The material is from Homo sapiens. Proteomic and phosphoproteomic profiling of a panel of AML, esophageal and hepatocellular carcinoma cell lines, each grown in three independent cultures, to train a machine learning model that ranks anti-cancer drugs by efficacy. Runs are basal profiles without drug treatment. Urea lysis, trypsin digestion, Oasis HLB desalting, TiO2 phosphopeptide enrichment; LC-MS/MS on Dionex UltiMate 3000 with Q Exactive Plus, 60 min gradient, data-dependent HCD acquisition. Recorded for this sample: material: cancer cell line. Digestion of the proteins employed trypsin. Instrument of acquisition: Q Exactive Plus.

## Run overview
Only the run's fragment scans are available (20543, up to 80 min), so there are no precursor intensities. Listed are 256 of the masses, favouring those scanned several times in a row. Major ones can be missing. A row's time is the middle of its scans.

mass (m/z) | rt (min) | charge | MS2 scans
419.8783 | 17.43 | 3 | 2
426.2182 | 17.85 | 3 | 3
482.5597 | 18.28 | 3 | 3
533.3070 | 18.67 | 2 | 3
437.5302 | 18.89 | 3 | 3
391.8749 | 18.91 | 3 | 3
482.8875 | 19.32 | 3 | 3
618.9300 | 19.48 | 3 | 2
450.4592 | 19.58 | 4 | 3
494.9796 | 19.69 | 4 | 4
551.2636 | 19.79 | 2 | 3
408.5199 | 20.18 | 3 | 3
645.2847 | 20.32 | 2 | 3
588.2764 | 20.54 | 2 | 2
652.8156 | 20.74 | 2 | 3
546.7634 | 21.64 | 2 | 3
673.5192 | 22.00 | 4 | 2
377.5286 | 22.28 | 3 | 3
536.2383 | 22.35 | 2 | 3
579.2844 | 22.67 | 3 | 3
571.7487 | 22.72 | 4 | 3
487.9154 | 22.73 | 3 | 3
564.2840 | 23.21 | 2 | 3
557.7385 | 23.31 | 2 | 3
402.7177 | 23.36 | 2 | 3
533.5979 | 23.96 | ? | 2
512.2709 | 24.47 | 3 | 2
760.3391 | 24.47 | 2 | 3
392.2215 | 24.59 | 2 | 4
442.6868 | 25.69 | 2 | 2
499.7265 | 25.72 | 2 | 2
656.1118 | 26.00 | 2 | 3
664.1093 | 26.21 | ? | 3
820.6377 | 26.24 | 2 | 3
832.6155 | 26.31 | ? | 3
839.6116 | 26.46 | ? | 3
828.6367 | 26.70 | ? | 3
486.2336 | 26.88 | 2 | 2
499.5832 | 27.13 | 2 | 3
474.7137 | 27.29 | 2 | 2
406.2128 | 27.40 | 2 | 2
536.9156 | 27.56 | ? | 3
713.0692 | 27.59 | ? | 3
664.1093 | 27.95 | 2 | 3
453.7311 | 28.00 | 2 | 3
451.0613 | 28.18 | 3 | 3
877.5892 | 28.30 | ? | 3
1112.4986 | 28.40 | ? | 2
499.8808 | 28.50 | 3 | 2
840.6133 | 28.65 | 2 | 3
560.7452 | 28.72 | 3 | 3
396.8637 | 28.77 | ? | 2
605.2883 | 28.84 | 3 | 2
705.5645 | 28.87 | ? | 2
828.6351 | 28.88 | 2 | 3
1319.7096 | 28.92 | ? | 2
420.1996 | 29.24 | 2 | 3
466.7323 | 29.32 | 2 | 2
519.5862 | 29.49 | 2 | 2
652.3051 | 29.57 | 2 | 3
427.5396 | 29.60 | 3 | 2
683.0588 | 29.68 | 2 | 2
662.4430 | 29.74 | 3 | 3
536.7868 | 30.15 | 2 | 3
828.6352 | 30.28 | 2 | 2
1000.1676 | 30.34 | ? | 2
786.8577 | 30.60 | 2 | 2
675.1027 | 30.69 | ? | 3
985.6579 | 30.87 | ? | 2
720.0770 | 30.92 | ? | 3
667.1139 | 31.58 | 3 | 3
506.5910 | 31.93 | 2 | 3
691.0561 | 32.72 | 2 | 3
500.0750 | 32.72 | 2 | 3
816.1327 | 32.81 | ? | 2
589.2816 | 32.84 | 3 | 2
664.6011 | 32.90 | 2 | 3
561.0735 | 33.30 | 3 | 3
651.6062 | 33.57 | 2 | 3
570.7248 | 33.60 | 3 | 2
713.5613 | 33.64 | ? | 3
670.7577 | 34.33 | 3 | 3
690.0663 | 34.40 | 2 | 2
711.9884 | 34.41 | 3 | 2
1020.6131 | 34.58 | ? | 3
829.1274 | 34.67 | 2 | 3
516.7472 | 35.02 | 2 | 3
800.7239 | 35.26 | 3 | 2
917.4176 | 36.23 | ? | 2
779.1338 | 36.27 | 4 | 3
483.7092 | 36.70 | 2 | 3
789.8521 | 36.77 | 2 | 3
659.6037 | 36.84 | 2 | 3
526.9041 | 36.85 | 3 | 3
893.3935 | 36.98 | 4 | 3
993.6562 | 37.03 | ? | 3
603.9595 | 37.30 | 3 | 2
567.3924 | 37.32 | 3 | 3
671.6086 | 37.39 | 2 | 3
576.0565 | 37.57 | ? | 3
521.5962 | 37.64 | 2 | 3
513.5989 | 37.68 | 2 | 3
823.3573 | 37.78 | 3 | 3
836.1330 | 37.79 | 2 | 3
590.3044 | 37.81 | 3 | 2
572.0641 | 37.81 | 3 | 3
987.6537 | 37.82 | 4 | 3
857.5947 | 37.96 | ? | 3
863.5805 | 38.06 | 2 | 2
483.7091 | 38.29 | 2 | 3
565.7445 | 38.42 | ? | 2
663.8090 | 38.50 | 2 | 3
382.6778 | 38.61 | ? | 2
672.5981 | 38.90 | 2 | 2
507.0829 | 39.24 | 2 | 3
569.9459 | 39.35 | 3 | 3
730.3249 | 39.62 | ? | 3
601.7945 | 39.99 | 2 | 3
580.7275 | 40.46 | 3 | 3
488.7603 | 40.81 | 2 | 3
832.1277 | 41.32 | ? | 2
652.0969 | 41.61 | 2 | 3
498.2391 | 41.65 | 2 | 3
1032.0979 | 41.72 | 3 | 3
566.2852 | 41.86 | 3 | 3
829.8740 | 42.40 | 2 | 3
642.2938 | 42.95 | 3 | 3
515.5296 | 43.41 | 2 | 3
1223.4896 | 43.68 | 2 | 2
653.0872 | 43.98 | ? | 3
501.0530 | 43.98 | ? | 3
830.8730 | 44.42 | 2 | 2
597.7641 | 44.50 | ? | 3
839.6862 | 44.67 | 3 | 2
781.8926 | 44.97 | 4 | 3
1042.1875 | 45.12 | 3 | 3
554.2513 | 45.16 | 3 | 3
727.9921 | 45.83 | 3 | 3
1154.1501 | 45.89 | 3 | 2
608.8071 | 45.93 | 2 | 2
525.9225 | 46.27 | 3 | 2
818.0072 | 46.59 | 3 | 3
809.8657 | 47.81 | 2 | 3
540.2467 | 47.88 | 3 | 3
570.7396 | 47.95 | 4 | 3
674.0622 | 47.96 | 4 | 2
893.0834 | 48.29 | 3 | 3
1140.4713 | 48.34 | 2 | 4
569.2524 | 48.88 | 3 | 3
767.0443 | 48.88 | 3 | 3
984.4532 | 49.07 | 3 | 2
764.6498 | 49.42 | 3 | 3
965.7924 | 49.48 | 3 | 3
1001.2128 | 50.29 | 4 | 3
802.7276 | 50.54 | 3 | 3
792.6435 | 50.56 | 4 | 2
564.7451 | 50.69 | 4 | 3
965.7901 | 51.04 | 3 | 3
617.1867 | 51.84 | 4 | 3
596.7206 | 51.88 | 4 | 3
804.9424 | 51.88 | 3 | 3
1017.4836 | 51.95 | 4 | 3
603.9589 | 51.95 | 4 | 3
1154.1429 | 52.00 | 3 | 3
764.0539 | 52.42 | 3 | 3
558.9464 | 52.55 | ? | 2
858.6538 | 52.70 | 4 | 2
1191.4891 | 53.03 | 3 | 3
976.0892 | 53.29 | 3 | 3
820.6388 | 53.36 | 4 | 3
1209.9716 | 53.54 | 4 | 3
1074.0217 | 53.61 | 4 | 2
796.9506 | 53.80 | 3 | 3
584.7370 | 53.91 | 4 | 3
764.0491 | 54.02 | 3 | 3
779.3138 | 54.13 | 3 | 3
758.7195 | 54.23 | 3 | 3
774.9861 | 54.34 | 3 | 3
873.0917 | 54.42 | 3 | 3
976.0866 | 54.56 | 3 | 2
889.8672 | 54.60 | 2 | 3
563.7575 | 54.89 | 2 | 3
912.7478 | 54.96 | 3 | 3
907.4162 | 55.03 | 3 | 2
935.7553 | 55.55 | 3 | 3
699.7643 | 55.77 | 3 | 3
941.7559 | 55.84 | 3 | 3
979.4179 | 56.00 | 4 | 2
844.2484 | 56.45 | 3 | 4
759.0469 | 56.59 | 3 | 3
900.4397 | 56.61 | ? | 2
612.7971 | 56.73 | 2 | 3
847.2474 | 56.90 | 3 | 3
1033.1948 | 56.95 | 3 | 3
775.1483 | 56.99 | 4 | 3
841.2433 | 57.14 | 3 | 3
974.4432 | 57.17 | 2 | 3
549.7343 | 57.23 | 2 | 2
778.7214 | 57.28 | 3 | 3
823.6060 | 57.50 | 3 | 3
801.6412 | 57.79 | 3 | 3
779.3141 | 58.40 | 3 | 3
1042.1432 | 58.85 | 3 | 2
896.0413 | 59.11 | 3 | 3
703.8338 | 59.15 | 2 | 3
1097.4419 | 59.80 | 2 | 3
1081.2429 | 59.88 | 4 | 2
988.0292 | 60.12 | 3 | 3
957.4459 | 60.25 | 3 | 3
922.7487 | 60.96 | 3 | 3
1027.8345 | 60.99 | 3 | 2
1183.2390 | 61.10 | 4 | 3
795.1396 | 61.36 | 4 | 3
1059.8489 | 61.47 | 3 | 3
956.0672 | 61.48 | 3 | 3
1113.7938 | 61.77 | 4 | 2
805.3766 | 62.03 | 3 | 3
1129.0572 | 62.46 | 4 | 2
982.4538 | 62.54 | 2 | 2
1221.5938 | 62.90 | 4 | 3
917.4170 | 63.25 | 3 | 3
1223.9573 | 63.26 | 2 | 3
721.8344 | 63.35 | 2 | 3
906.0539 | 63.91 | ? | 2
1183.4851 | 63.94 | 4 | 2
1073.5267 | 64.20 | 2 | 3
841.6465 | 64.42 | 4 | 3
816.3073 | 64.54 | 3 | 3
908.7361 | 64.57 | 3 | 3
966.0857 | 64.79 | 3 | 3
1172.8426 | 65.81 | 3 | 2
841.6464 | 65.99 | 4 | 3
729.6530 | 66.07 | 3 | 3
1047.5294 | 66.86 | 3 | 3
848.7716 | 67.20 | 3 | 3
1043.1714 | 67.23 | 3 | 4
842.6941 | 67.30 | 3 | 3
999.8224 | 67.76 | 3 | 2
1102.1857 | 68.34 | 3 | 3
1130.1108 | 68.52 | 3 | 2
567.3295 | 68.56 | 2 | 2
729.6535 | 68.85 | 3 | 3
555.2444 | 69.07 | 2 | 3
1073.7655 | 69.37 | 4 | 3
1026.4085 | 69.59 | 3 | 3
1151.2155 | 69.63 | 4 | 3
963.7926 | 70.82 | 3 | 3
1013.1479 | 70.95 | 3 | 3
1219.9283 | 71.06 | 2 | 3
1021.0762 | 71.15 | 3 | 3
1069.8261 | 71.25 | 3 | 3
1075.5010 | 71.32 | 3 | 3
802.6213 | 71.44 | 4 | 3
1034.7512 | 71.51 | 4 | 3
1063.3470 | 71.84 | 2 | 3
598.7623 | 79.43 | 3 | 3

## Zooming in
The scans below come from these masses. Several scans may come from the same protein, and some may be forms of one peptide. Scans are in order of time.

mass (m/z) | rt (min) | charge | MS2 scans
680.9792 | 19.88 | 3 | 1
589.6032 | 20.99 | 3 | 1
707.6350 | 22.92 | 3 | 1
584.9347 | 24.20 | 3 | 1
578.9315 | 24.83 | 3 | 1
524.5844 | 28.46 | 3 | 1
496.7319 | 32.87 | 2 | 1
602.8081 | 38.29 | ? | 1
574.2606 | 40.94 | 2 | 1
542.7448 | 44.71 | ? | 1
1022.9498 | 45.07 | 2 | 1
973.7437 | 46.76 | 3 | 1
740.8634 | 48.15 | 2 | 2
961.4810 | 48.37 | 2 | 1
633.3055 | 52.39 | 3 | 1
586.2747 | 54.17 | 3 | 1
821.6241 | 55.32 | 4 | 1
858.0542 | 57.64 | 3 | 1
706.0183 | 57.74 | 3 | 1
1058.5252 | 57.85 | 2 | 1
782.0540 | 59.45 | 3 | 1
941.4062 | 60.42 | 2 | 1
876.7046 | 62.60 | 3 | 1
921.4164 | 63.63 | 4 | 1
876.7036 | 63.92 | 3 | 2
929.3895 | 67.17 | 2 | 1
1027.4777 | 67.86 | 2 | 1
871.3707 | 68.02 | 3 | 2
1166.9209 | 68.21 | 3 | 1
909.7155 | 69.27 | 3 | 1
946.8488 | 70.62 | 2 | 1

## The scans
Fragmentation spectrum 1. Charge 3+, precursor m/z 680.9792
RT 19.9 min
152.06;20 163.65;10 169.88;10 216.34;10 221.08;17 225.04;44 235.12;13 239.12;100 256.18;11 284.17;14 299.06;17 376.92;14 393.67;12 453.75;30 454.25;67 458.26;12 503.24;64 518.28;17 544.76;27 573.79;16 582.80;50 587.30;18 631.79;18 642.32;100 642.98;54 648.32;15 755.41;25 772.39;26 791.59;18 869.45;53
Fragment matches: y2+ at 284.17, y4+ at 518.28, b2+ at 256.18, b6+ at 642.32, b7+ at 755.41, b8+ at 869.45, y5-H3PO4+ at 587.30, y7-H3PO4+ at 772.39, precursor-H3PO4+++ at 648.32
Sequence: VRPSSDLNNSTGQS(ph)PHHK
Confidence: highly likely
Protein: MAP/microtubule affinity-regulating kinase 3 (MARK3, P27448)

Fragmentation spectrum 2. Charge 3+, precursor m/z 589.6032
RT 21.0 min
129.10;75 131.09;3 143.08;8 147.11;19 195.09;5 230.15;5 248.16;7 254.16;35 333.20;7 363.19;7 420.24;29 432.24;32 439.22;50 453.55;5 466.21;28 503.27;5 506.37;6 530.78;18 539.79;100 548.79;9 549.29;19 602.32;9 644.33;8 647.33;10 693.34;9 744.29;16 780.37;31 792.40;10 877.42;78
Fragment matches: y1+ at 147.11, y3+ at 363.19, y5+ at 549.29, y7+ at 693.34, y8+ at 780.37, y9+ at 877.42, y9++ at 439.22, y10++ at 503.27, y12++ at 602.32, y1-H2O+ at 129.10, b5-H3PO4+ at 466.21, b8-H3PO4+ at 792.40, GH internal at 195.09, TK internal at 230.15
Sequence: STGHT(ph)PTKPSGSSVSEK
Confidence: about even
Also possible: S(ph)TGHTPTKPSGSSVSEK [less likely]; ST(ph)GHTPTKPSGSSVSEK [less likely]
Localization is not certain.
Protein: Nuclear receptor coactivator 7 (NCOA7, Q8NI08)

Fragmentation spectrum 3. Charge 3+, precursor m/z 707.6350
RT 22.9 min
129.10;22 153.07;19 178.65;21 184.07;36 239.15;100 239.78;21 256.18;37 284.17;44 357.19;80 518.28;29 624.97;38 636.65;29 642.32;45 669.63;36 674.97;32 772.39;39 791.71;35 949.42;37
Against scan 1, this peptide measures about 79.97 Da heavier. Shared peaks include that scan's b2+, b6+, y2+ and y4+.
Fragment matches: y2+ at 284.17, y4+ at 518.28, b2+ at 256.18, b6+ at 642.32, y1-H2O+ at 129.10, y7-H3PO4+ at 772.39, b2-NH3+ at 239.15, precursor-H3PO4+++ at 674.97
Sequence: VRPSSDLNNS(ph)TGQS(ph)PHHK
Confidence: about even
Also possible: VRPSSDLNNST(ph)GQS(ph)PHHK [less likely]; VRPSS(ph)DLNNSTGQS(ph)PHHK [less likely]
Localization is not certain.
Protein: MAP/microtubule affinity-regulating kinase 3 (MARK3, P27448)

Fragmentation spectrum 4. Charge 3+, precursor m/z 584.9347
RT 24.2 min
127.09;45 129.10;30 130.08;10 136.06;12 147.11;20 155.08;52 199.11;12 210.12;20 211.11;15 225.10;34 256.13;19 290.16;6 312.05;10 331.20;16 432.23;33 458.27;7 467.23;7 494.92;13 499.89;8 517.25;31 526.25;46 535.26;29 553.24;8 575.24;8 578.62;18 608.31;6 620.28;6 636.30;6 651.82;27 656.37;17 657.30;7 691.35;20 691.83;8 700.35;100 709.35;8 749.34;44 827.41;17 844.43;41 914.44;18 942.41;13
Fragment matches: y1+ at 147.11, y3+ at 331.20, y9+ at 942.41, y13++ at 657.30, y15++ at 749.34, y15+++ at 499.89, b2+ at 155.08, b3+ at 256.13, y1-H2O+ at 129.10, y1-NH3+ at 130.08, y9-H3PO4+ at 844.43, y13-H3PO4++ at 608.31, y14-H3PO4++ at 651.82, y15-H3PO4++ at 700.35, a2+ at 127.09, PT internal at 199.11
Sequence: GPTPSGTNVGSSGRS(ph)PSK
Confidence: more likely than not
Also possible: GPTPSGTNVGSS(ph)GRSPSK [less likely]; GPTPSGTNVGS(ph)SGRSPSK [less likely]
Localization is not certain.
Protein: Protein transport protein Sec61 subunit beta (SEC61B, P60468)

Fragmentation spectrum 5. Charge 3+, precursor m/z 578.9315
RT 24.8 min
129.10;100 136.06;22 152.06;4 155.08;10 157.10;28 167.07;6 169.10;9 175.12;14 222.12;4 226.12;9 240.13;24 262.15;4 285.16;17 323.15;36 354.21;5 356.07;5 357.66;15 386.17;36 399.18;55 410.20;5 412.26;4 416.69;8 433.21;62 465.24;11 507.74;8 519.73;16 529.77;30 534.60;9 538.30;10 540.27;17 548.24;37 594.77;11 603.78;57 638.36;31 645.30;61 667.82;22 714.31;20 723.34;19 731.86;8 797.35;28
Fragment matches: y1+ at 175.12, y2+ at 262.15, y4+ at 433.21, y5+ at 548.24, y6+ at 645.30, y6++ at 323.15, b2+ at 157.10, b3+ at 285.16, b7+ at 638.36, y7-H3PO4+ at 714.31, y7-H3PO4++ at 357.66, a2+ at 129.10, GP internal at 155.08, PA internal at 169.10, PAG internal at 226.12, QKP internal at 354.21, PAGPS internal at 410.20
Sequence: GVQKPAGPSTS(ph)PDGNSR
Confidence: highly likely
Protein: Inactive tyrosine-protein kinase PRAG1 (PRAG1, Q86YV5)

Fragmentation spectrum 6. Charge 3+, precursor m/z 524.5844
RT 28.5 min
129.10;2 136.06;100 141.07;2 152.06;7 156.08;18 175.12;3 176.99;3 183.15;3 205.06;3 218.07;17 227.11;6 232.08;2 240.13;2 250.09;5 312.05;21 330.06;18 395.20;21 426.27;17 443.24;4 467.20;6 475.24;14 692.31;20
Fragment matches: none made
Sequence: none found

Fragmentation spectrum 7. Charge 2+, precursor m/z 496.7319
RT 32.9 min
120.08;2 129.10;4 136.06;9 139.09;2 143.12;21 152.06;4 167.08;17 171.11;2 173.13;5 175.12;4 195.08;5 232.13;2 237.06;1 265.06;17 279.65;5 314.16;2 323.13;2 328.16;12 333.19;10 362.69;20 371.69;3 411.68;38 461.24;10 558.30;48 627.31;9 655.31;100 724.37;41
Fragment matches: y1+ at 175.12, y3+ at 333.19, y4+ at 461.24, y5+ at 558.30, y5++ at 279.65, y7++ at 411.68, b2+ at 171.11, y6-H3PO4+ at 627.31, y6-H3PO4++ at 314.16, y7-H3PO4+ at 724.37, y7-H3PO4++ at 362.69, a2+ at 143.12, PS(ph)-CO internal at 237.06, PS(ph) internal at 265.06
Sequence: GLPS(ph)PQGTR
Confidence: almost certain
Protein: Alpha-protein kinase 3 (ALPK3, Q96L96)

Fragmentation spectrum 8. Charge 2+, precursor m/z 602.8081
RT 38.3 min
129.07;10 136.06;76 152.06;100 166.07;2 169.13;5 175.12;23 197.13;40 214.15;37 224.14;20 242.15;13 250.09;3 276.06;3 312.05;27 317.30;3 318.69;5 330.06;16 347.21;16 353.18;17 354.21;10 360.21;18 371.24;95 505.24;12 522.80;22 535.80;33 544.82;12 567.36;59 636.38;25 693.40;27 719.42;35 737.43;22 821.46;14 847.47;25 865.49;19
Fragment matches: y1+ at 175.12, y3+ at 371.24, y5+ at 567.36, b2+ at 242.15, y3-NH3+ at 354.21, y6-H3PO4+ at 636.38, y6-H3PO4++ at 318.69, y7-H3PO4+ at 737.43, y8-H3PO4+ at 865.49, b2-H2O+ at 224.14, b3-NH3+ at 353.18, a2+ at 214.15, PV-CO internal at 169.13, PV internal at 197.13
Sequence: QIQTS(ph)PVPVR
Confidence: almost certain
Protein: Serine/threonine-protein kinase LATS2 (LATS2, Q9NRM7)

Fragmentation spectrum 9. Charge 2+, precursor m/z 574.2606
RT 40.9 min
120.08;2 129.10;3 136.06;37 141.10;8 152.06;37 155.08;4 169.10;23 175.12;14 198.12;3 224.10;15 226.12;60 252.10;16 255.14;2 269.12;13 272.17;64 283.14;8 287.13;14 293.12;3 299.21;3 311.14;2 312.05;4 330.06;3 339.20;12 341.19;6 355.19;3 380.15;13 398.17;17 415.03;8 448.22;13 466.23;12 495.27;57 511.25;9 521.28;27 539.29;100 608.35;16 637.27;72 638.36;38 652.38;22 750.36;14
Fragment matches: y1+ at 175.12, y2+ at 272.17, y5+ at 637.27, y6+ at 750.36, b4+ at 398.17, b5+ at 511.25, y2-NH3+ at 255.14, y3-H3PO4+ at 341.19, y5-H3PO4+ at 539.29, y6-H3PO4+ at 652.38, b3-H2O+ at 252.10, b4-H2O+ at 380.15, GP internal at 155.08, PQ-CO internal at 198.12, PQ internal at 226.12, GPQ internal at 283.14, PQL internal at 339.20
Sequence: DGPQLPTS(ph)PR
Confidence: more likely than not
Protein: Vinexin (SORBS3, O60504), if the peptide is right

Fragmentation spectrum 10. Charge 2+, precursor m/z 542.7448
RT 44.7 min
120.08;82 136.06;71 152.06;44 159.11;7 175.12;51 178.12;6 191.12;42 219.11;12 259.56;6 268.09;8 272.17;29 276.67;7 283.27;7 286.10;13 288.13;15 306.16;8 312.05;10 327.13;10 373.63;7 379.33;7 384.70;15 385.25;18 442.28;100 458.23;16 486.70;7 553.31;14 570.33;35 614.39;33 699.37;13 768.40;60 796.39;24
Fragment matches: y1+ at 175.12, y3+ at 385.25, y4+ at 442.28, y5+ at 570.33, y6+ at 699.37, b2+ at 219.11, y5-NH3+ at 553.31, y7-H3PO4+ at 768.40, y7-H3PO4++ at 384.70, y8-H3PO4++ at 458.23, b3-H3PO4+ at 288.13, a2+ at 191.12, imm F at 120.08
Sequence: AFS(ph)EQGPLR
Confidence: almost certain
Protein: Folliculin-interacting protein 1 (FNIP1, Q8TF40)

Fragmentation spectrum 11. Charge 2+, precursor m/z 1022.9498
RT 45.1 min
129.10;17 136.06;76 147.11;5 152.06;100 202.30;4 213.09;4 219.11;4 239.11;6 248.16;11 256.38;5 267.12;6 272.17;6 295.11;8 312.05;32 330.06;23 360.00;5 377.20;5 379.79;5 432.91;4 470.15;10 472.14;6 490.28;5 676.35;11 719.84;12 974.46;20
Fragment matches: y1+ at 147.11, y2+ at 248.16, y3+ at 377.20, y4+ at 490.28, y6+ at 676.35, b2+ at 295.11, y1-H2O+ at 129.10, y13-H3PO4++ at 719.84, a2+ at 267.12
Sequence: YMLTHQELAS(ph)DGEIETK
Confidence: more likely than not
Also possible: YMLT(ph)HQELASDGEIETK [less likely]
Localization is not certain.
Protein: Kinesin-like protein KIF23 (KIF23, Q02241)

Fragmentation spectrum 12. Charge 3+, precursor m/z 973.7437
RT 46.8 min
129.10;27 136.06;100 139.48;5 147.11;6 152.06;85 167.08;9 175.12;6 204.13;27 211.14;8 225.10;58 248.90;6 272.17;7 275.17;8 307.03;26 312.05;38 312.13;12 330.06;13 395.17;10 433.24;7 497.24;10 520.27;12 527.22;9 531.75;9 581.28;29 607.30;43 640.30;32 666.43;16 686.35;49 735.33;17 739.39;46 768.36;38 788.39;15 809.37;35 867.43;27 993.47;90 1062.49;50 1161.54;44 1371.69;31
Fragment matches: y1+ at 147.11, y2+ at 204.13, y3+ at 275.17, y5+ at 433.24, y6+ at 520.27, y7+ at 607.30, y9+ at 809.37, y11+ at 993.47, y11++ at 497.24, y15++ at 735.33, b2+ at 225.10, b3+ at 312.13, b6+ at 527.22, b7+ at 640.30, b8+ at 768.36, y1-H2O+ at 129.10, y12-H3PO4+ at 1062.49, y12-H3PO4++ at 531.75, y13-H3PO4++ at 581.28, y15-H3PO4+ at 1371.69, y15-H3PO4++ at 686.35, b4-H2O+ at 395.17, PL internal at 211.14
Sequence: SHSTGGLQDTGNQS(ph)PLVS(ph)PSAMSSSAAGK
Confidence: highly likely
Also possible: SHSTGGLQDT(ph)GNQSPLVS(ph)PSAMSSSAAGK [less likely]
Localization is not certain.
Protein: Neuron navigator 3 (NAV3, Q8IVL0)

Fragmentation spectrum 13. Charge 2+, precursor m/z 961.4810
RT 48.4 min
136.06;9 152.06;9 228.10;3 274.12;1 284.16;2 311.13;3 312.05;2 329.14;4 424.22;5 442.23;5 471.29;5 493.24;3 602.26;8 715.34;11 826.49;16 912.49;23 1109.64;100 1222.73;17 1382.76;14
Fragment matches: y4+ at 471.29, y8+ at 826.49, y11+ at 1109.64, y12+ at 1222.73, y13+ at 1382.76, b3-H3PO4+ at 228.10, b4-H3PO4+ at 329.14, b5-H3PO4+ at 442.23, b6-H3PO4+ at 602.26, b7-H3PO4+ at 715.34, precursor-H3PO4++ at 912.49, LC(cam) internal at 274.12, PSV internal at 284.16
Sequence: SAS(ph)TLC(cam)LPSVGAARPQVK
Confidence: about even
Also possible: S(ph)ASTLC(cam)LPSVGAARPQVK [less likely]; SAST(ph)LC(cam)LPSVGAARPQVK [less likely]
Localization is not certain.
Protein: Rhophilin-2 (RHPN2, Q8IUC4) (or a close relative)

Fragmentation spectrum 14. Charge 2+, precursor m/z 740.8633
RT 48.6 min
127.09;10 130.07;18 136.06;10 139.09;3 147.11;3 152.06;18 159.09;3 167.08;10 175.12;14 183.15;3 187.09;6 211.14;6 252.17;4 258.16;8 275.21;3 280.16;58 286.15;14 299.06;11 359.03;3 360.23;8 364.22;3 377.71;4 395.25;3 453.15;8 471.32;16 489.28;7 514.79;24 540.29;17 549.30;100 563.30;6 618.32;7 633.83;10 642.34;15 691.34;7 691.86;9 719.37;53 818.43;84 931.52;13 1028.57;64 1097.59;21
Fragment matches: y1+ at 175.12, y3+ at 360.23, y4+ at 489.28, y5+ at 618.32, y6+ at 719.37, y7+ at 818.43, y8+ at 931.52, y9+ at 1028.57, y9++ at 514.79, b2+ at 286.15, b3+ at 453.15, y10-H3PO4+ at 1097.59, y10-H3PO4++ at 549.30, y11-H3PO4++ at 642.34, a2+ at 258.16, PL-CO internal at 183.15, PL internal at 211.14, imm W at 159.09
Sequence: VWS(ph)PLVTEEGKR
Confidence: almost certain
Protein: PDZ and LIM domain protein 1 (PDLIM1, O00151)

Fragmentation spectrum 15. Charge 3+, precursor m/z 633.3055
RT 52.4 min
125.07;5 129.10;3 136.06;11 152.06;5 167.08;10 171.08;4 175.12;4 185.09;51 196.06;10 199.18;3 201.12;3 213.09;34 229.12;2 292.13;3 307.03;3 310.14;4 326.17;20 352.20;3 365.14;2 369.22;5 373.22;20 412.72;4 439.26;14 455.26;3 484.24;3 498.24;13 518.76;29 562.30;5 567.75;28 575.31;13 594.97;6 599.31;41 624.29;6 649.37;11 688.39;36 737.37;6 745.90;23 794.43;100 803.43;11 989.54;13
Fragment matches: y1+ at 175.12, y3+ at 373.22, y5+ at 599.31, y9++ at 567.75, y10++ at 624.29, y12++ at 737.37, b2+ at 213.09, b3+ at 310.14, y7-H3PO4++ at 412.72, y9-H3PO4++ at 518.76, y10-H3PO4++ at 575.31, y12-H3PO4++ at 688.39, y13-H3PO4++ at 745.90, y14-H3PO4++ at 794.43, b3-H2O+ at 292.13, a2+ at 185.09, DL-CO internal at 201.12, DL internal at 229.12, PDL internal at 326.17, PDLL internal at 439.26
Sequence: DPPDLLIPDRS(ph)PEPTR
Confidence: almost certain
Protein: Peptidyl-prolyl cis-trans isomerase-like 4 (PPIL4, Q8WUA2)

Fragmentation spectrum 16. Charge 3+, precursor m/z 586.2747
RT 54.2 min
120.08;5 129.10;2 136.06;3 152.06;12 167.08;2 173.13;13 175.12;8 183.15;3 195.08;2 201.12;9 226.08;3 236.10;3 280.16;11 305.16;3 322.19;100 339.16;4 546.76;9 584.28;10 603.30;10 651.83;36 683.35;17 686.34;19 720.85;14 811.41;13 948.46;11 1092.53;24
Fragment matches: y1+ at 175.12, y2+ at 322.19, y4+ at 584.28, y5+ at 683.35, y6+ at 811.41, y7+ at 948.46, y9+ at 1092.53, y9++ at 546.76, y10++ at 603.30, y11++ at 651.83, b2+ at 201.12, y2-NH3+ at 305.16, y12-H3PO4++ at 686.34, a2+ at 173.13, imm F at 120.08
Sequence: ISSS(ph)PLGSHQVFDFR
Confidence: highly likely
Protein: Protein TANC2 (TANC2, Q9HCD6)

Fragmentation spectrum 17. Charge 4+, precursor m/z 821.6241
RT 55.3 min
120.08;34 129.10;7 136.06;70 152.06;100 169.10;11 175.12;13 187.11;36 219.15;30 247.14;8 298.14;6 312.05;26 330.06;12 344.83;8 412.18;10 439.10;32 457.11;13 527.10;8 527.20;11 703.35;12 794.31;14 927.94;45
Fragment matches: none made
Sequence: no confident match

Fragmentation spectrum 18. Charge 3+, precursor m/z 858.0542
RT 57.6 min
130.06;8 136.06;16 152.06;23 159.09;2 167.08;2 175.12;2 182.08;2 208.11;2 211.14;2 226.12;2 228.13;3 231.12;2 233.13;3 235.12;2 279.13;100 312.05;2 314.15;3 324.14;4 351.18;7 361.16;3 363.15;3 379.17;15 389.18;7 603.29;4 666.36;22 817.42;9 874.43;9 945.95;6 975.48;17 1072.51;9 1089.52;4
Fragment matches: y1+ at 182.08, y2+ at 279.13, b4+ at 379.17, b8+ at 817.42, b9+ at 874.43, b10+ at 975.48, b4-H2O+ at 361.16, a4+ at 351.18, PL internal at 211.14, HP internal at 235.12, HW internal at 324.14, imm W at 159.09
Sequence: GPSHPLDLGTSS(ph)PNTSQIHWTPY
Confidence: about even
Also possible: GPSHPLDLGTSSPNTS(ph)QIHWTPY [less likely]; GPSHPLDLGTS(ph)SPNTSQIHWTPY [less likely]; GPSHPLDLGTSSPNTSQIHWT(ph)PY [less likely]
Localization is not certain.
Protein: Vinexin (SORBS3, O60504), if the peptide is right

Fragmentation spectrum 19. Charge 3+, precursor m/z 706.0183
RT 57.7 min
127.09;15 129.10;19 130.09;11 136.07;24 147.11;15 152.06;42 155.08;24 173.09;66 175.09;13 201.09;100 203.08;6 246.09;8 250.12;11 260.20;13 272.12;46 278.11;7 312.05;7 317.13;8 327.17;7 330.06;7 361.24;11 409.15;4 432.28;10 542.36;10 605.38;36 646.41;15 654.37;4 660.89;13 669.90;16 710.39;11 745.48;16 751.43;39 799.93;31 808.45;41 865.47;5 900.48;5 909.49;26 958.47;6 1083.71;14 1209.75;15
Fragment matches: y1+ at 147.11, y2+ at 260.20, y3+ at 361.24, y4+ at 432.28, y6+ at 646.41, y7+ at 745.48, y10+ at 1083.71, y10++ at 542.36, y12++ at 654.37, y17++ at 958.47, b2+ at 201.09, b3+ at 272.12, y1-H2O+ at 129.10, y1-NH3+ at 130.09, y12-H3PO4+ at 1209.75, y12-H3PO4++ at 605.38, y13-H3PO4++ at 669.90, y13-NH3++ at 710.39, y14-H3PO4++ at 751.43, y15-H3PO4++ at 808.45, y17-H3PO4++ at 909.49, a2+ at 173.09, AM internal at 203.08, MN internal at 246.09, NY-CO internal at 250.12, NY internal at 278.11, AMN internal at 317.13, MNY internal at 409.15
Sequence: AEAMNYEGS(ph)PIKVTLATLK
Confidence: almost certain
Protein: Nucleophosmin (NPM1, P06748)

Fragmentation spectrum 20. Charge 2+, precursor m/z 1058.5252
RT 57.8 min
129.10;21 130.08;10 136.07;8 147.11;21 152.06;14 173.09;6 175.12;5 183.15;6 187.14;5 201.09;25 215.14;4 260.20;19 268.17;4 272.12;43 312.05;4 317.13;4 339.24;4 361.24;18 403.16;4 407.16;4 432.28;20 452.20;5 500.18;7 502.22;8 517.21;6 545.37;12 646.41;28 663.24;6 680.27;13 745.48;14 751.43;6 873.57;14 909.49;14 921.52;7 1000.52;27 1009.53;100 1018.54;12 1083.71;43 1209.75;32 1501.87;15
The same neutral mass as scan 19, at another charge and at about the same time. Shared peaks include that scan's b3+, y1+, y2+, y3+, y4+, y6+, y7+ and y10+.
Fragment matches: y1+ at 147.11, y2+ at 260.20, y3+ at 361.24, y4+ at 432.28, y5+ at 545.37, y6+ at 646.41, y7+ at 745.48, y8+ at 873.57, y10+ at 1083.71, b2+ at 201.09, b3+ at 272.12, b4+ at 403.16, b5+ at 517.21, b6+ at 680.27, y1-H2O+ at 129.10, y1-NH3+ at 130.08, y12-H3PO4+ at 1209.75, y14-H3PO4+ at 1501.87, y14-H3PO4++ at 751.43, y17-H3PO4++ at 909.49, b5-NH3+ at 500.18, b6-NH3+ at 663.24, a2+ at 173.09, precursor-H3PO4++ at 1009.53, TL-CO internal at 187.14, TL internal at 215.14, AMN internal at 317.13, PIK internal at 339.24, NYE internal at 407.16
Sequence: AEAMNYEGS(ph)PIKVTLATLK
Confidence: almost certain
Protein: Nucleophosmin (NPM1, P06748)

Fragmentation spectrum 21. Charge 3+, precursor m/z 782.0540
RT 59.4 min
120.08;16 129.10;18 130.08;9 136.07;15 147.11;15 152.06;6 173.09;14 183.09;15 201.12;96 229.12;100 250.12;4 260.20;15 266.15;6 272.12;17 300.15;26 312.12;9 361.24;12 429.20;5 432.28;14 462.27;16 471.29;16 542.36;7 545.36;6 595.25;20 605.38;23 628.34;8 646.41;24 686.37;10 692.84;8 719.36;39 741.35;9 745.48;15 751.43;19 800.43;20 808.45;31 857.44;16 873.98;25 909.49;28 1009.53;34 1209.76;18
Against scan 20, this peptide measures about 228.10 Da heavier. The peaks in common include scan 20's y1+, y2+, y3+, y4+, y5+, y6+ and y7+. Moved by the same mass: scan 20's b2+ to 429.20 (b4+ here).
Fragment matches: y1+ at 147.11, y2+ at 260.20, y3+ at 361.24, y4+ at 432.28, y5+ at 545.36, y6+ at 646.41, y7+ at 745.48, y10++ at 542.36, y14++ at 800.43, y15++ at 857.44, b2+ at 229.12, b3+ at 300.15, b4+ at 429.20, y1-H2O+ at 129.10, y1-NH3+ at 130.08, y12-H3PO4+ at 1209.76, y12-H3PO4++ at 605.38, y14-H3PO4++ at 751.43, y15-H3PO4++ at 808.45, y16-H3PO4++ at 873.98, y17-H3PO4++ at 909.49, y19-H3PO4++ at 1009.53, a2+ at 201.12, AT internal at 173.09, AEA internal at 272.12
Sequence: VEAEAMNYEGS(ph)PIKVTLATLK
Confidence: almost certain
Protein: Nucleophosmin (NPM1, P06748)

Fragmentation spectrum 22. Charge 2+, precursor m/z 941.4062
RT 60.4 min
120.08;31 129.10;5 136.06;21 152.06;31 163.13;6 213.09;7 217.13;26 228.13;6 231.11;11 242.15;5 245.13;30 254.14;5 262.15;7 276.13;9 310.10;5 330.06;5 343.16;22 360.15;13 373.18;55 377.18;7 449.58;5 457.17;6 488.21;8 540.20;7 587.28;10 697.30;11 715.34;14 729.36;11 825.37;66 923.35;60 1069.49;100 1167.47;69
Fragment matches: y4+ at 540.20, y8+ at 923.35, y10+ at 1167.47, b2+ at 228.13, b3+ at 343.16, b5+ at 587.28, b6+ at 715.34, y8-H3PO4+ at 825.37, y10-H3PO4+ at 1069.49, DP internal at 213.09, PF-CO internal at 217.13, PF internal at 245.13, FQ internal at 276.13, DPF internal at 360.15, PFQ internal at 373.18, DPFQ internal at 488.21, imm F at 120.08
Sequence: LNDPFQPFPGNDS(ph)PKE
Confidence: highly likely
Protein: Epidermal growth factor receptor substrate 15 (EPS15, P42566)

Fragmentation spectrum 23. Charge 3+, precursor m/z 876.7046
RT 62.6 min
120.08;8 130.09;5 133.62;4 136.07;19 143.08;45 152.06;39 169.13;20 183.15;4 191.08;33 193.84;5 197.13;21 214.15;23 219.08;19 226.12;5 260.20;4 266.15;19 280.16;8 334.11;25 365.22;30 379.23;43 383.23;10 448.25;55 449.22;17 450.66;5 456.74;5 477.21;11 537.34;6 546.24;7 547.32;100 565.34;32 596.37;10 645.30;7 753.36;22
Fragment matches: y2+ at 260.20, y6+ at 753.36, b2+ at 219.08, b3+ at 334.11, y1-NH3+ at 130.09, a2+ at 191.08, imm F at 120.08
Sequence: SMDMDM(ox)S(ph)PLRPQNYLFGC(cam)ELK
Confidence: less likely
Also possible: SMDM(ox)DMS(ph)PLRPQNYLFGC(cam)ELK [less likely]; SMDM(ox)DMSPLRPQNY(ph)LFGC(cam)ELK [less likely]
Localization is not certain.
Protein: Nucleophosmin (NPM1, P06748), if the peptide is right

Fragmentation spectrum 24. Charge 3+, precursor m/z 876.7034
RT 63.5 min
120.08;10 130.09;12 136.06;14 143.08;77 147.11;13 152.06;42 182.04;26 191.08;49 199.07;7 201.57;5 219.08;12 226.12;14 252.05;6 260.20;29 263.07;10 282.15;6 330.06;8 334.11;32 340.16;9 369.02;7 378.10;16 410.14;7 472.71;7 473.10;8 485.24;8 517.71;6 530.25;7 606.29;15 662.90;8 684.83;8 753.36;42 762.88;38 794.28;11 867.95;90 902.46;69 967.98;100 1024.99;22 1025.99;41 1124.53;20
Fragment matches: y1+ at 147.11, y2+ at 260.20, y5+ at 606.29, y6+ at 753.36, y11++ at 684.83, y12++ at 762.88, y14++ at 867.95, b2+ at 219.08, b3+ at 334.11, y1-NH3+ at 130.09, y15-H3PO4++ at 902.46, y16-H3PO4++ at 967.98, a2+ at 191.08, PQ internal at 226.12, DM(ox) internal at 263.07, PQN internal at 340.16, DM(ox)D internal at 378.10, imm F at 120.08
Sequence: SMDM(ox)DMS(ph)PLRPQNYLFGC(cam)ELK
Confidence: highly likely
Also possible: SMDMDM(ox)S(ph)PLRPQNYLFGC(cam)ELK [less likely]
Localization is not certain.
Protein: Nucleophosmin (NPM1, P06748)

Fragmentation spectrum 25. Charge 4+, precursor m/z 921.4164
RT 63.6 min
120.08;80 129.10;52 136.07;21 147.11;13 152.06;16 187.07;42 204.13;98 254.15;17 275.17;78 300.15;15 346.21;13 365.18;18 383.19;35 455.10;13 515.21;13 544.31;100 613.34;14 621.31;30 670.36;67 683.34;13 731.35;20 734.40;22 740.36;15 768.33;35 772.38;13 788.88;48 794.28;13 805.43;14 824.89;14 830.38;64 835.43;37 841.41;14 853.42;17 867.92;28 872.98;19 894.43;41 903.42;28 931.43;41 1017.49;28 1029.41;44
Fragment matches: y1+ at 147.11, y2+ at 204.13, y3+ at 275.17, y4+ at 346.21, y6+ at 544.31, y8+ at 768.33, y10+ at 1029.41, y10++ at 515.21, b2+ at 187.07, b3+ at 300.15, b18++ at 867.92, b19++ at 903.42, b21++ at 1017.49, y1-H2O+ at 129.10, y7-H3PO4+ at 613.34, y8-H3PO4+ at 670.36, y9-H3PO4+ at 830.38, y10-H3PO4+ at 931.43, b4-H2O+ at 383.19, b19-H2O++ at 894.43, imm F at 120.08
Sequence: EGITGPPADSSKPIGPDDAIDALSSDFTC(cam)GS(ph)PTAAGK
Confidence: highly likely
Protein: Calpastatin (CAST, P20810)

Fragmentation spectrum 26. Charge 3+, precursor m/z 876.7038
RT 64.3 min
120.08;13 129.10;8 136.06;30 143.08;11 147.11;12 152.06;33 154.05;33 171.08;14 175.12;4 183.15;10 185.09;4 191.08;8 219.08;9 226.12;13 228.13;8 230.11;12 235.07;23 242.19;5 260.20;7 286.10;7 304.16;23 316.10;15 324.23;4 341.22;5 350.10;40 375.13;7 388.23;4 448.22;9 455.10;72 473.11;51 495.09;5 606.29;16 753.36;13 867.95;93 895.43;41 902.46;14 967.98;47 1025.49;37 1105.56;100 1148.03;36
The same precursor as scan 24. A modification may sit on another residue here, which would move the fragments between the two sites. The peaks in common include that scan's y1+, y2+, y5+, y6+ and y14++.
Fragment matches: y1+ at 147.11, y2+ at 260.20, y5+ at 606.29, y6+ at 753.36, y14++ at 867.95, b2+ at 235.07, b3+ at 350.10, y1-H2O+ at 129.10, y2-H2O+ at 242.19, y15-H3PO4++ at 902.46, y16-H3PO4++ at 967.98, y17-H3PO4++ at 1025.49, b2-CH4SO+ at 171.08, imm F at 120.08
Sequence: SM(ox)DMDMS(ph)PLRPQNYLFGC(cam)ELK
Confidence: highly likely
Also possible: SMDM(ox)DMS(ph)PLRPQNYLFGC(cam)ELK [less likely]
Localization is not certain.
Protein: Nucleophosmin (NPM1, P06748)

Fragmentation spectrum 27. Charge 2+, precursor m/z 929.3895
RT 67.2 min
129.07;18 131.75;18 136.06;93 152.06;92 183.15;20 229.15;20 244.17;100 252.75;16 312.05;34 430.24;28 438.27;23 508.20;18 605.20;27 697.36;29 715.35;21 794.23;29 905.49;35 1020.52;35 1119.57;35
Fragment matches: y2+ at 244.17, y3+ at 430.24, y8+ at 905.49, y9+ at 1020.52, y10+ at 1119.57
Sequence: S(ph)SSM(ox)SYVDGFIGTWPK
Confidence: less likely
Also possible: SSSM(ox)S(ph)YVDGFIGTWPK [less likely]; SSS(ph)M(ox)SYVDGFIGTWPK [less likely]; SS(ph)SM(ox)SYVDGFIGTWPK [less likely]
Localization is not certain.
Protein: Calmodulin-regulated spectrin-associated protein 2 (CAMSAP2, Q08AD1)

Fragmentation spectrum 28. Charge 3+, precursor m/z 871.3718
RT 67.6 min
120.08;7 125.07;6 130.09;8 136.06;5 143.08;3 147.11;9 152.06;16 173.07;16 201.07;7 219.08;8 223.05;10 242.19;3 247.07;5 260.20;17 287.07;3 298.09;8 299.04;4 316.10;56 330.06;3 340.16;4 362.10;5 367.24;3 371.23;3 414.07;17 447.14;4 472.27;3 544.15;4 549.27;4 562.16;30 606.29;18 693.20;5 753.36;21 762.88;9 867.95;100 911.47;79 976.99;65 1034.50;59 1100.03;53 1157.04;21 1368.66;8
Compared with scan 24, the neutral mass is about 15.99 Da lighter. Shared peaks include that scan's y1+, y2+, y5+, y6+, y12++ and y14++.
Fragment matches: y1+ at 147.11, y2+ at 260.20, y4+ at 549.27, y5+ at 606.29, y6+ at 753.36, y11+ at 1368.66, y12++ at 762.88, y14++ at 867.95, y15++ at 911.47, y16++ at 976.99, y17++ at 1034.50, y18++ at 1100.03, b2+ at 299.04, b3+ at 414.07, y1-NH3+ at 130.09, y2-H2O+ at 242.19, y3-H2O+ at 371.23, b2-H3PO4+ at 201.07, b3-H3PO4+ at 316.10, b4-H3PO4+ at 447.14, b5-H3PO4+ at 562.16, b6-H3PO4+ at 693.20, MS internal at 219.08, MD internal at 247.07, PQN internal at 340.16, DMD internal at 362.10, PLR internal at 367.24, imm F at 120.08
Sequence: S(ph)MDMDMSPLRPQNYLFGC(cam)ELK
Confidence: almost certain
Protein: Nucleophosmin (NPM1, P06748)

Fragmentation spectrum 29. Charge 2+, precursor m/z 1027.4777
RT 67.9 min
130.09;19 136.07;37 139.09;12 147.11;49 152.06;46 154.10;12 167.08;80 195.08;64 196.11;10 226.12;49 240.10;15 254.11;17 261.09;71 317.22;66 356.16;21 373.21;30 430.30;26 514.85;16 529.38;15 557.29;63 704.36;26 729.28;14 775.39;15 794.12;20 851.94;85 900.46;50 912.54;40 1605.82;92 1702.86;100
Fragment matches: y1+ at 147.11, y3+ at 373.21, y5+ at 557.29, y6+ at 704.36, y15+ at 1605.82, y16+ at 1702.86, y16++ at 851.94, y17++ at 900.46, y1-NH3+ at 130.09, b3-H3PO4+ at 254.11
Sequence: SS(ph)PPPADVSTFLAFPSPEK
Confidence: about even
Also possible: S(ph)SPPPADVSTFLAFPSPEK [about even]
Localization is not certain.
Protein: Ran GTPase-activating protein 1 (RANGAP1, P46060)

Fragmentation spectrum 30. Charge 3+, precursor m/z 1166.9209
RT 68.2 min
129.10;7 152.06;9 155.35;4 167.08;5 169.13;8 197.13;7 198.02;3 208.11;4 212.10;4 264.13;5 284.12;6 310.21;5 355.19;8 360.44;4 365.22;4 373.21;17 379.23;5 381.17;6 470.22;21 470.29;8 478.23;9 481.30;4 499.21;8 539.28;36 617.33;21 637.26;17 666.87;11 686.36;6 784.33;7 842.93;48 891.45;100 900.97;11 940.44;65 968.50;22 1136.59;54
Fragment matches: y3+ at 373.21, y5+ at 637.26, y6+ at 784.33, y17++ at 940.44, b4+ at 470.29, b9+ at 968.50, b11+ at 1136.59, b12++ at 617.33, b13++ at 666.87, y1-H2O+ at 129.10, y3-H2O+ at 355.19, y5-H3PO4+ at 539.28, y6-H3PO4+ at 686.36, y16-H3PO4++ at 842.93, y17-H3PO4++ at 891.45, b3-H2O++ at 169.13, PV internal at 197.13, PN internal at 212.10, GEP internal at 284.12, PAPV internal at 365.22, PPAD internal at 381.17, PADVS internal at 470.22, PPPAD internal at 478.23, PNTGE internal at 499.21
Sequence: KILDPNTGEPAPVLSSPPPADVSTFLAFPS(ph)PEK
Confidence: highly likely
Protein: Ran GTPase-activating protein 1 (RANGAP1, P46060)

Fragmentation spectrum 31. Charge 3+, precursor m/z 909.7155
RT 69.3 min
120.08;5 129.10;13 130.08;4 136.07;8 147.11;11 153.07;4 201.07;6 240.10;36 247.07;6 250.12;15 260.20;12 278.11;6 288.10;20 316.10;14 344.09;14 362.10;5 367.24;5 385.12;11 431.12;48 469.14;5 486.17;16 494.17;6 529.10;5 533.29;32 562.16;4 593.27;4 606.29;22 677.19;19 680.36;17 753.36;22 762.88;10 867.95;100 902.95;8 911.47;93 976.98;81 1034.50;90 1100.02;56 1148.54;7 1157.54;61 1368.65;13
Relative to scan 28, the neutral mass is about 115.03 Da heavier. The peaks in common include that scan's y6+, y11+, y12++, y14++, y15++, y16++, y17++ and y18++. Shifted by that mass: scan 28's b3+ to 529.10 (b4+ here).
Fragment matches: y1+ at 147.11, y2+ at 260.20, y5+ at 606.29, y6+ at 753.36, y11+ at 1368.65, y12++ at 762.88, y14++ at 867.95, y15++ at 911.47, y16++ at 976.98, y17++ at 1034.50, y18++ at 1100.02, y19++ at 1157.54, b4+ at 529.10, y1-H2O+ at 129.10, y1-NH3+ at 130.08, y15-NH3++ at 902.95, y19-H2O++ at 1148.54, b3-H3PO4+ at 316.10, b4-H3PO4+ at 431.12, b5-H3PO4+ at 562.16, b6-H3PO4+ at 677.19, MD internal at 247.07, NY-CO internal at 250.12, NY internal at 278.11, DMD internal at 362.10, PLR internal at 367.24, FGC(cam)E internal at 494.17, imm F at 120.08
Sequence: DS(ph)MDMDMSPLRPQNYLFGC(cam)ELK
Confidence: almost certain
Protein: Nucleophosmin (NPM1, P06748)

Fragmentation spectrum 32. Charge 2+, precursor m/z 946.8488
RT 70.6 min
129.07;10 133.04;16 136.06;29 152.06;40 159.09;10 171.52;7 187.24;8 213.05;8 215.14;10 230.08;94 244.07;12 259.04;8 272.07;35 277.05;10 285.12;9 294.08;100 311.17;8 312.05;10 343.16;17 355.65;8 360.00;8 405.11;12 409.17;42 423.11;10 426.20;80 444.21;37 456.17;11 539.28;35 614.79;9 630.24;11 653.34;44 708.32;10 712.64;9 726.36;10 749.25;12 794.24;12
Fragment matches: y2+ at 294.08, y3+ at 423.11, b2+ at 230.08, b3+ at 343.16, b4+ at 444.21, y3-H2O+ at 405.11, y7-H3PO4+ at 749.25, b2-NH3+ at 213.05, b4-H2O+ at 426.20, b5-H2O+ at 539.28, AG internal at 129.07, LT internal at 215.14, imm C(cam) at 133.04, imm W at 159.09
Sequence: DNLTLWTSDS(ph)AGEEC(cam)D
Confidence: about even
Also possible: DNLTLWTS(ph)DSAGEEC(cam)D [less likely]; DNLTLWT(ph)SDSAGEEC(cam)D [less likely]
Localization is not certain.
Protein: 14-3-3 protein theta (YWHAQ, P27348)

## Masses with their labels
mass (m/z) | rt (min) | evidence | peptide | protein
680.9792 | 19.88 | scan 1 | VRPSSDLNNSTGQS(ph)PHHK | MARK3
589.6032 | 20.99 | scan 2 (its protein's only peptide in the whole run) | STGHT(ph)PTKPSGSSVSEK (site uncertain) | NCOA7 (rests on one peptide)
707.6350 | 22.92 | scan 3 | VRPSSDLNNS(ph)TGQS(ph)PHHK (site uncertain) | MARK3
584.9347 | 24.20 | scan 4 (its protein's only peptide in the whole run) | GPTPSGTNVGSSGRS(ph)PSK (site uncertain) | SEC61B (rests on one peptide)
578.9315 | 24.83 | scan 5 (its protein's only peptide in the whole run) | GVQKPAGPSTS(ph)PDGNSR | PRAG1 (rests on one peptide)
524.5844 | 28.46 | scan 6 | unlabelled | -
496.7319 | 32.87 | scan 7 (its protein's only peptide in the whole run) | GLPS(ph)PQGTR | ALPK3 (rests on one peptide)
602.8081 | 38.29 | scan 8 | QIQTS(ph)PVPVR | LATS2
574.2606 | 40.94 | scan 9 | DGPQLPTS(ph)PR (uncertain) | SORBS3, if the peptide is right
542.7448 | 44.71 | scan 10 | AFS(ph)EQGPLR | FNIP1
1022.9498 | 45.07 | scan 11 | YMLTHQELAS(ph)DGEIETK (site uncertain) | KIF23
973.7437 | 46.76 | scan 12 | SHSTGGLQDTGNQS(ph)PLVS(ph)PSAMSSSAAGK (site uncertain) | NAV3
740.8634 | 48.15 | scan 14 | VWS(ph)PLVTEEGKR | PDLIM1
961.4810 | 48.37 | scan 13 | SAS(ph)TLC(cam)LPSVGAARPQVK (site uncertain) | RHPN2 (or a close relative)
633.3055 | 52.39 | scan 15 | DPPDLLIPDRS(ph)PEPTR | PPIL4
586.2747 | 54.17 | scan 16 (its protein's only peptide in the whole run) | ISSS(ph)PLGSHQVFDFR | TANC2 (rests on one peptide)
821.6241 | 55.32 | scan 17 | unlabelled | -
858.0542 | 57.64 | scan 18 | GPSHPLDLGTSS(ph)PNTSQIHWTPY (only a guess) | SORBS3, if the peptide is right
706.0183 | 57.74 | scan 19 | AEAMNYEGS(ph)PIKVTLATLK | NPM1
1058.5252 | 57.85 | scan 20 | AEAMNYEGS(ph)PIKVTLATLK | NPM1
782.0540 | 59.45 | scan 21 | VEAEAMNYEGS(ph)PIKVTLATLK | NPM1
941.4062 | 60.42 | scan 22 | LNDPFQPFPGNDS(ph)PKE | EPS15
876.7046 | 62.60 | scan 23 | SMDMDM(ox)S(ph)PLRPQNYLFGC(cam)ELK (only a guess) | NPM1, if the peptide is right
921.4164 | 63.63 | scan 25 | EGITGPPADSSKPIGPDDAIDALSSDFTC(cam)GS(ph)PTAAGK | CAST
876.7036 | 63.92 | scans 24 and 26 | SMDM(ox)DMS(ph)PLRPQNYLFGC(cam)ELK (site uncertain) | NPM1
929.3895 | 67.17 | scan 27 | S(ph)SSM(ox)SYVDGFIGTWPK (site uncertain) | CAMSAP2
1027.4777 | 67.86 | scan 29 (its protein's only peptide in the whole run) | SS(ph)PPPADVSTFLAFPSPEK (site uncertain) | RANGAP1 (rests on one peptide)
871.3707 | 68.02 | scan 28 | S(ph)MDMDMSPLRPQNYLFGC(cam)ELK | NPM1
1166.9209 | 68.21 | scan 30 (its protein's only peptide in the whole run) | KILDPNTGEPAPVLSSPPPADVSTFLAFPS(ph)PEK | RANGAP1 (rests on one peptide)
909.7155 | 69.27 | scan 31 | DS(ph)MDMDMSPLRPQNYLFGC(cam)ELK | NPM1
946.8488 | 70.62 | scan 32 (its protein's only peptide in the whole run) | DNLTLWTSDS(ph)AGEEC(cam)D (site uncertain) | YWHAQ (rests on one peptide)

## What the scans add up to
- Scans 19, 20, 21, 24, 26, 28 and 31: 4 peptides of Nucleophosmin (NPM1, P06748). These scans cover residues 3-24 and 60-80 of its 294 residues. Scan 23 may belong here too.
- Scans 29 and 30: 2 peptides of Ran GTPase-activating protein 1 (RANGAP1, P46060). These scans cover residues 413-445 of its 587 residues.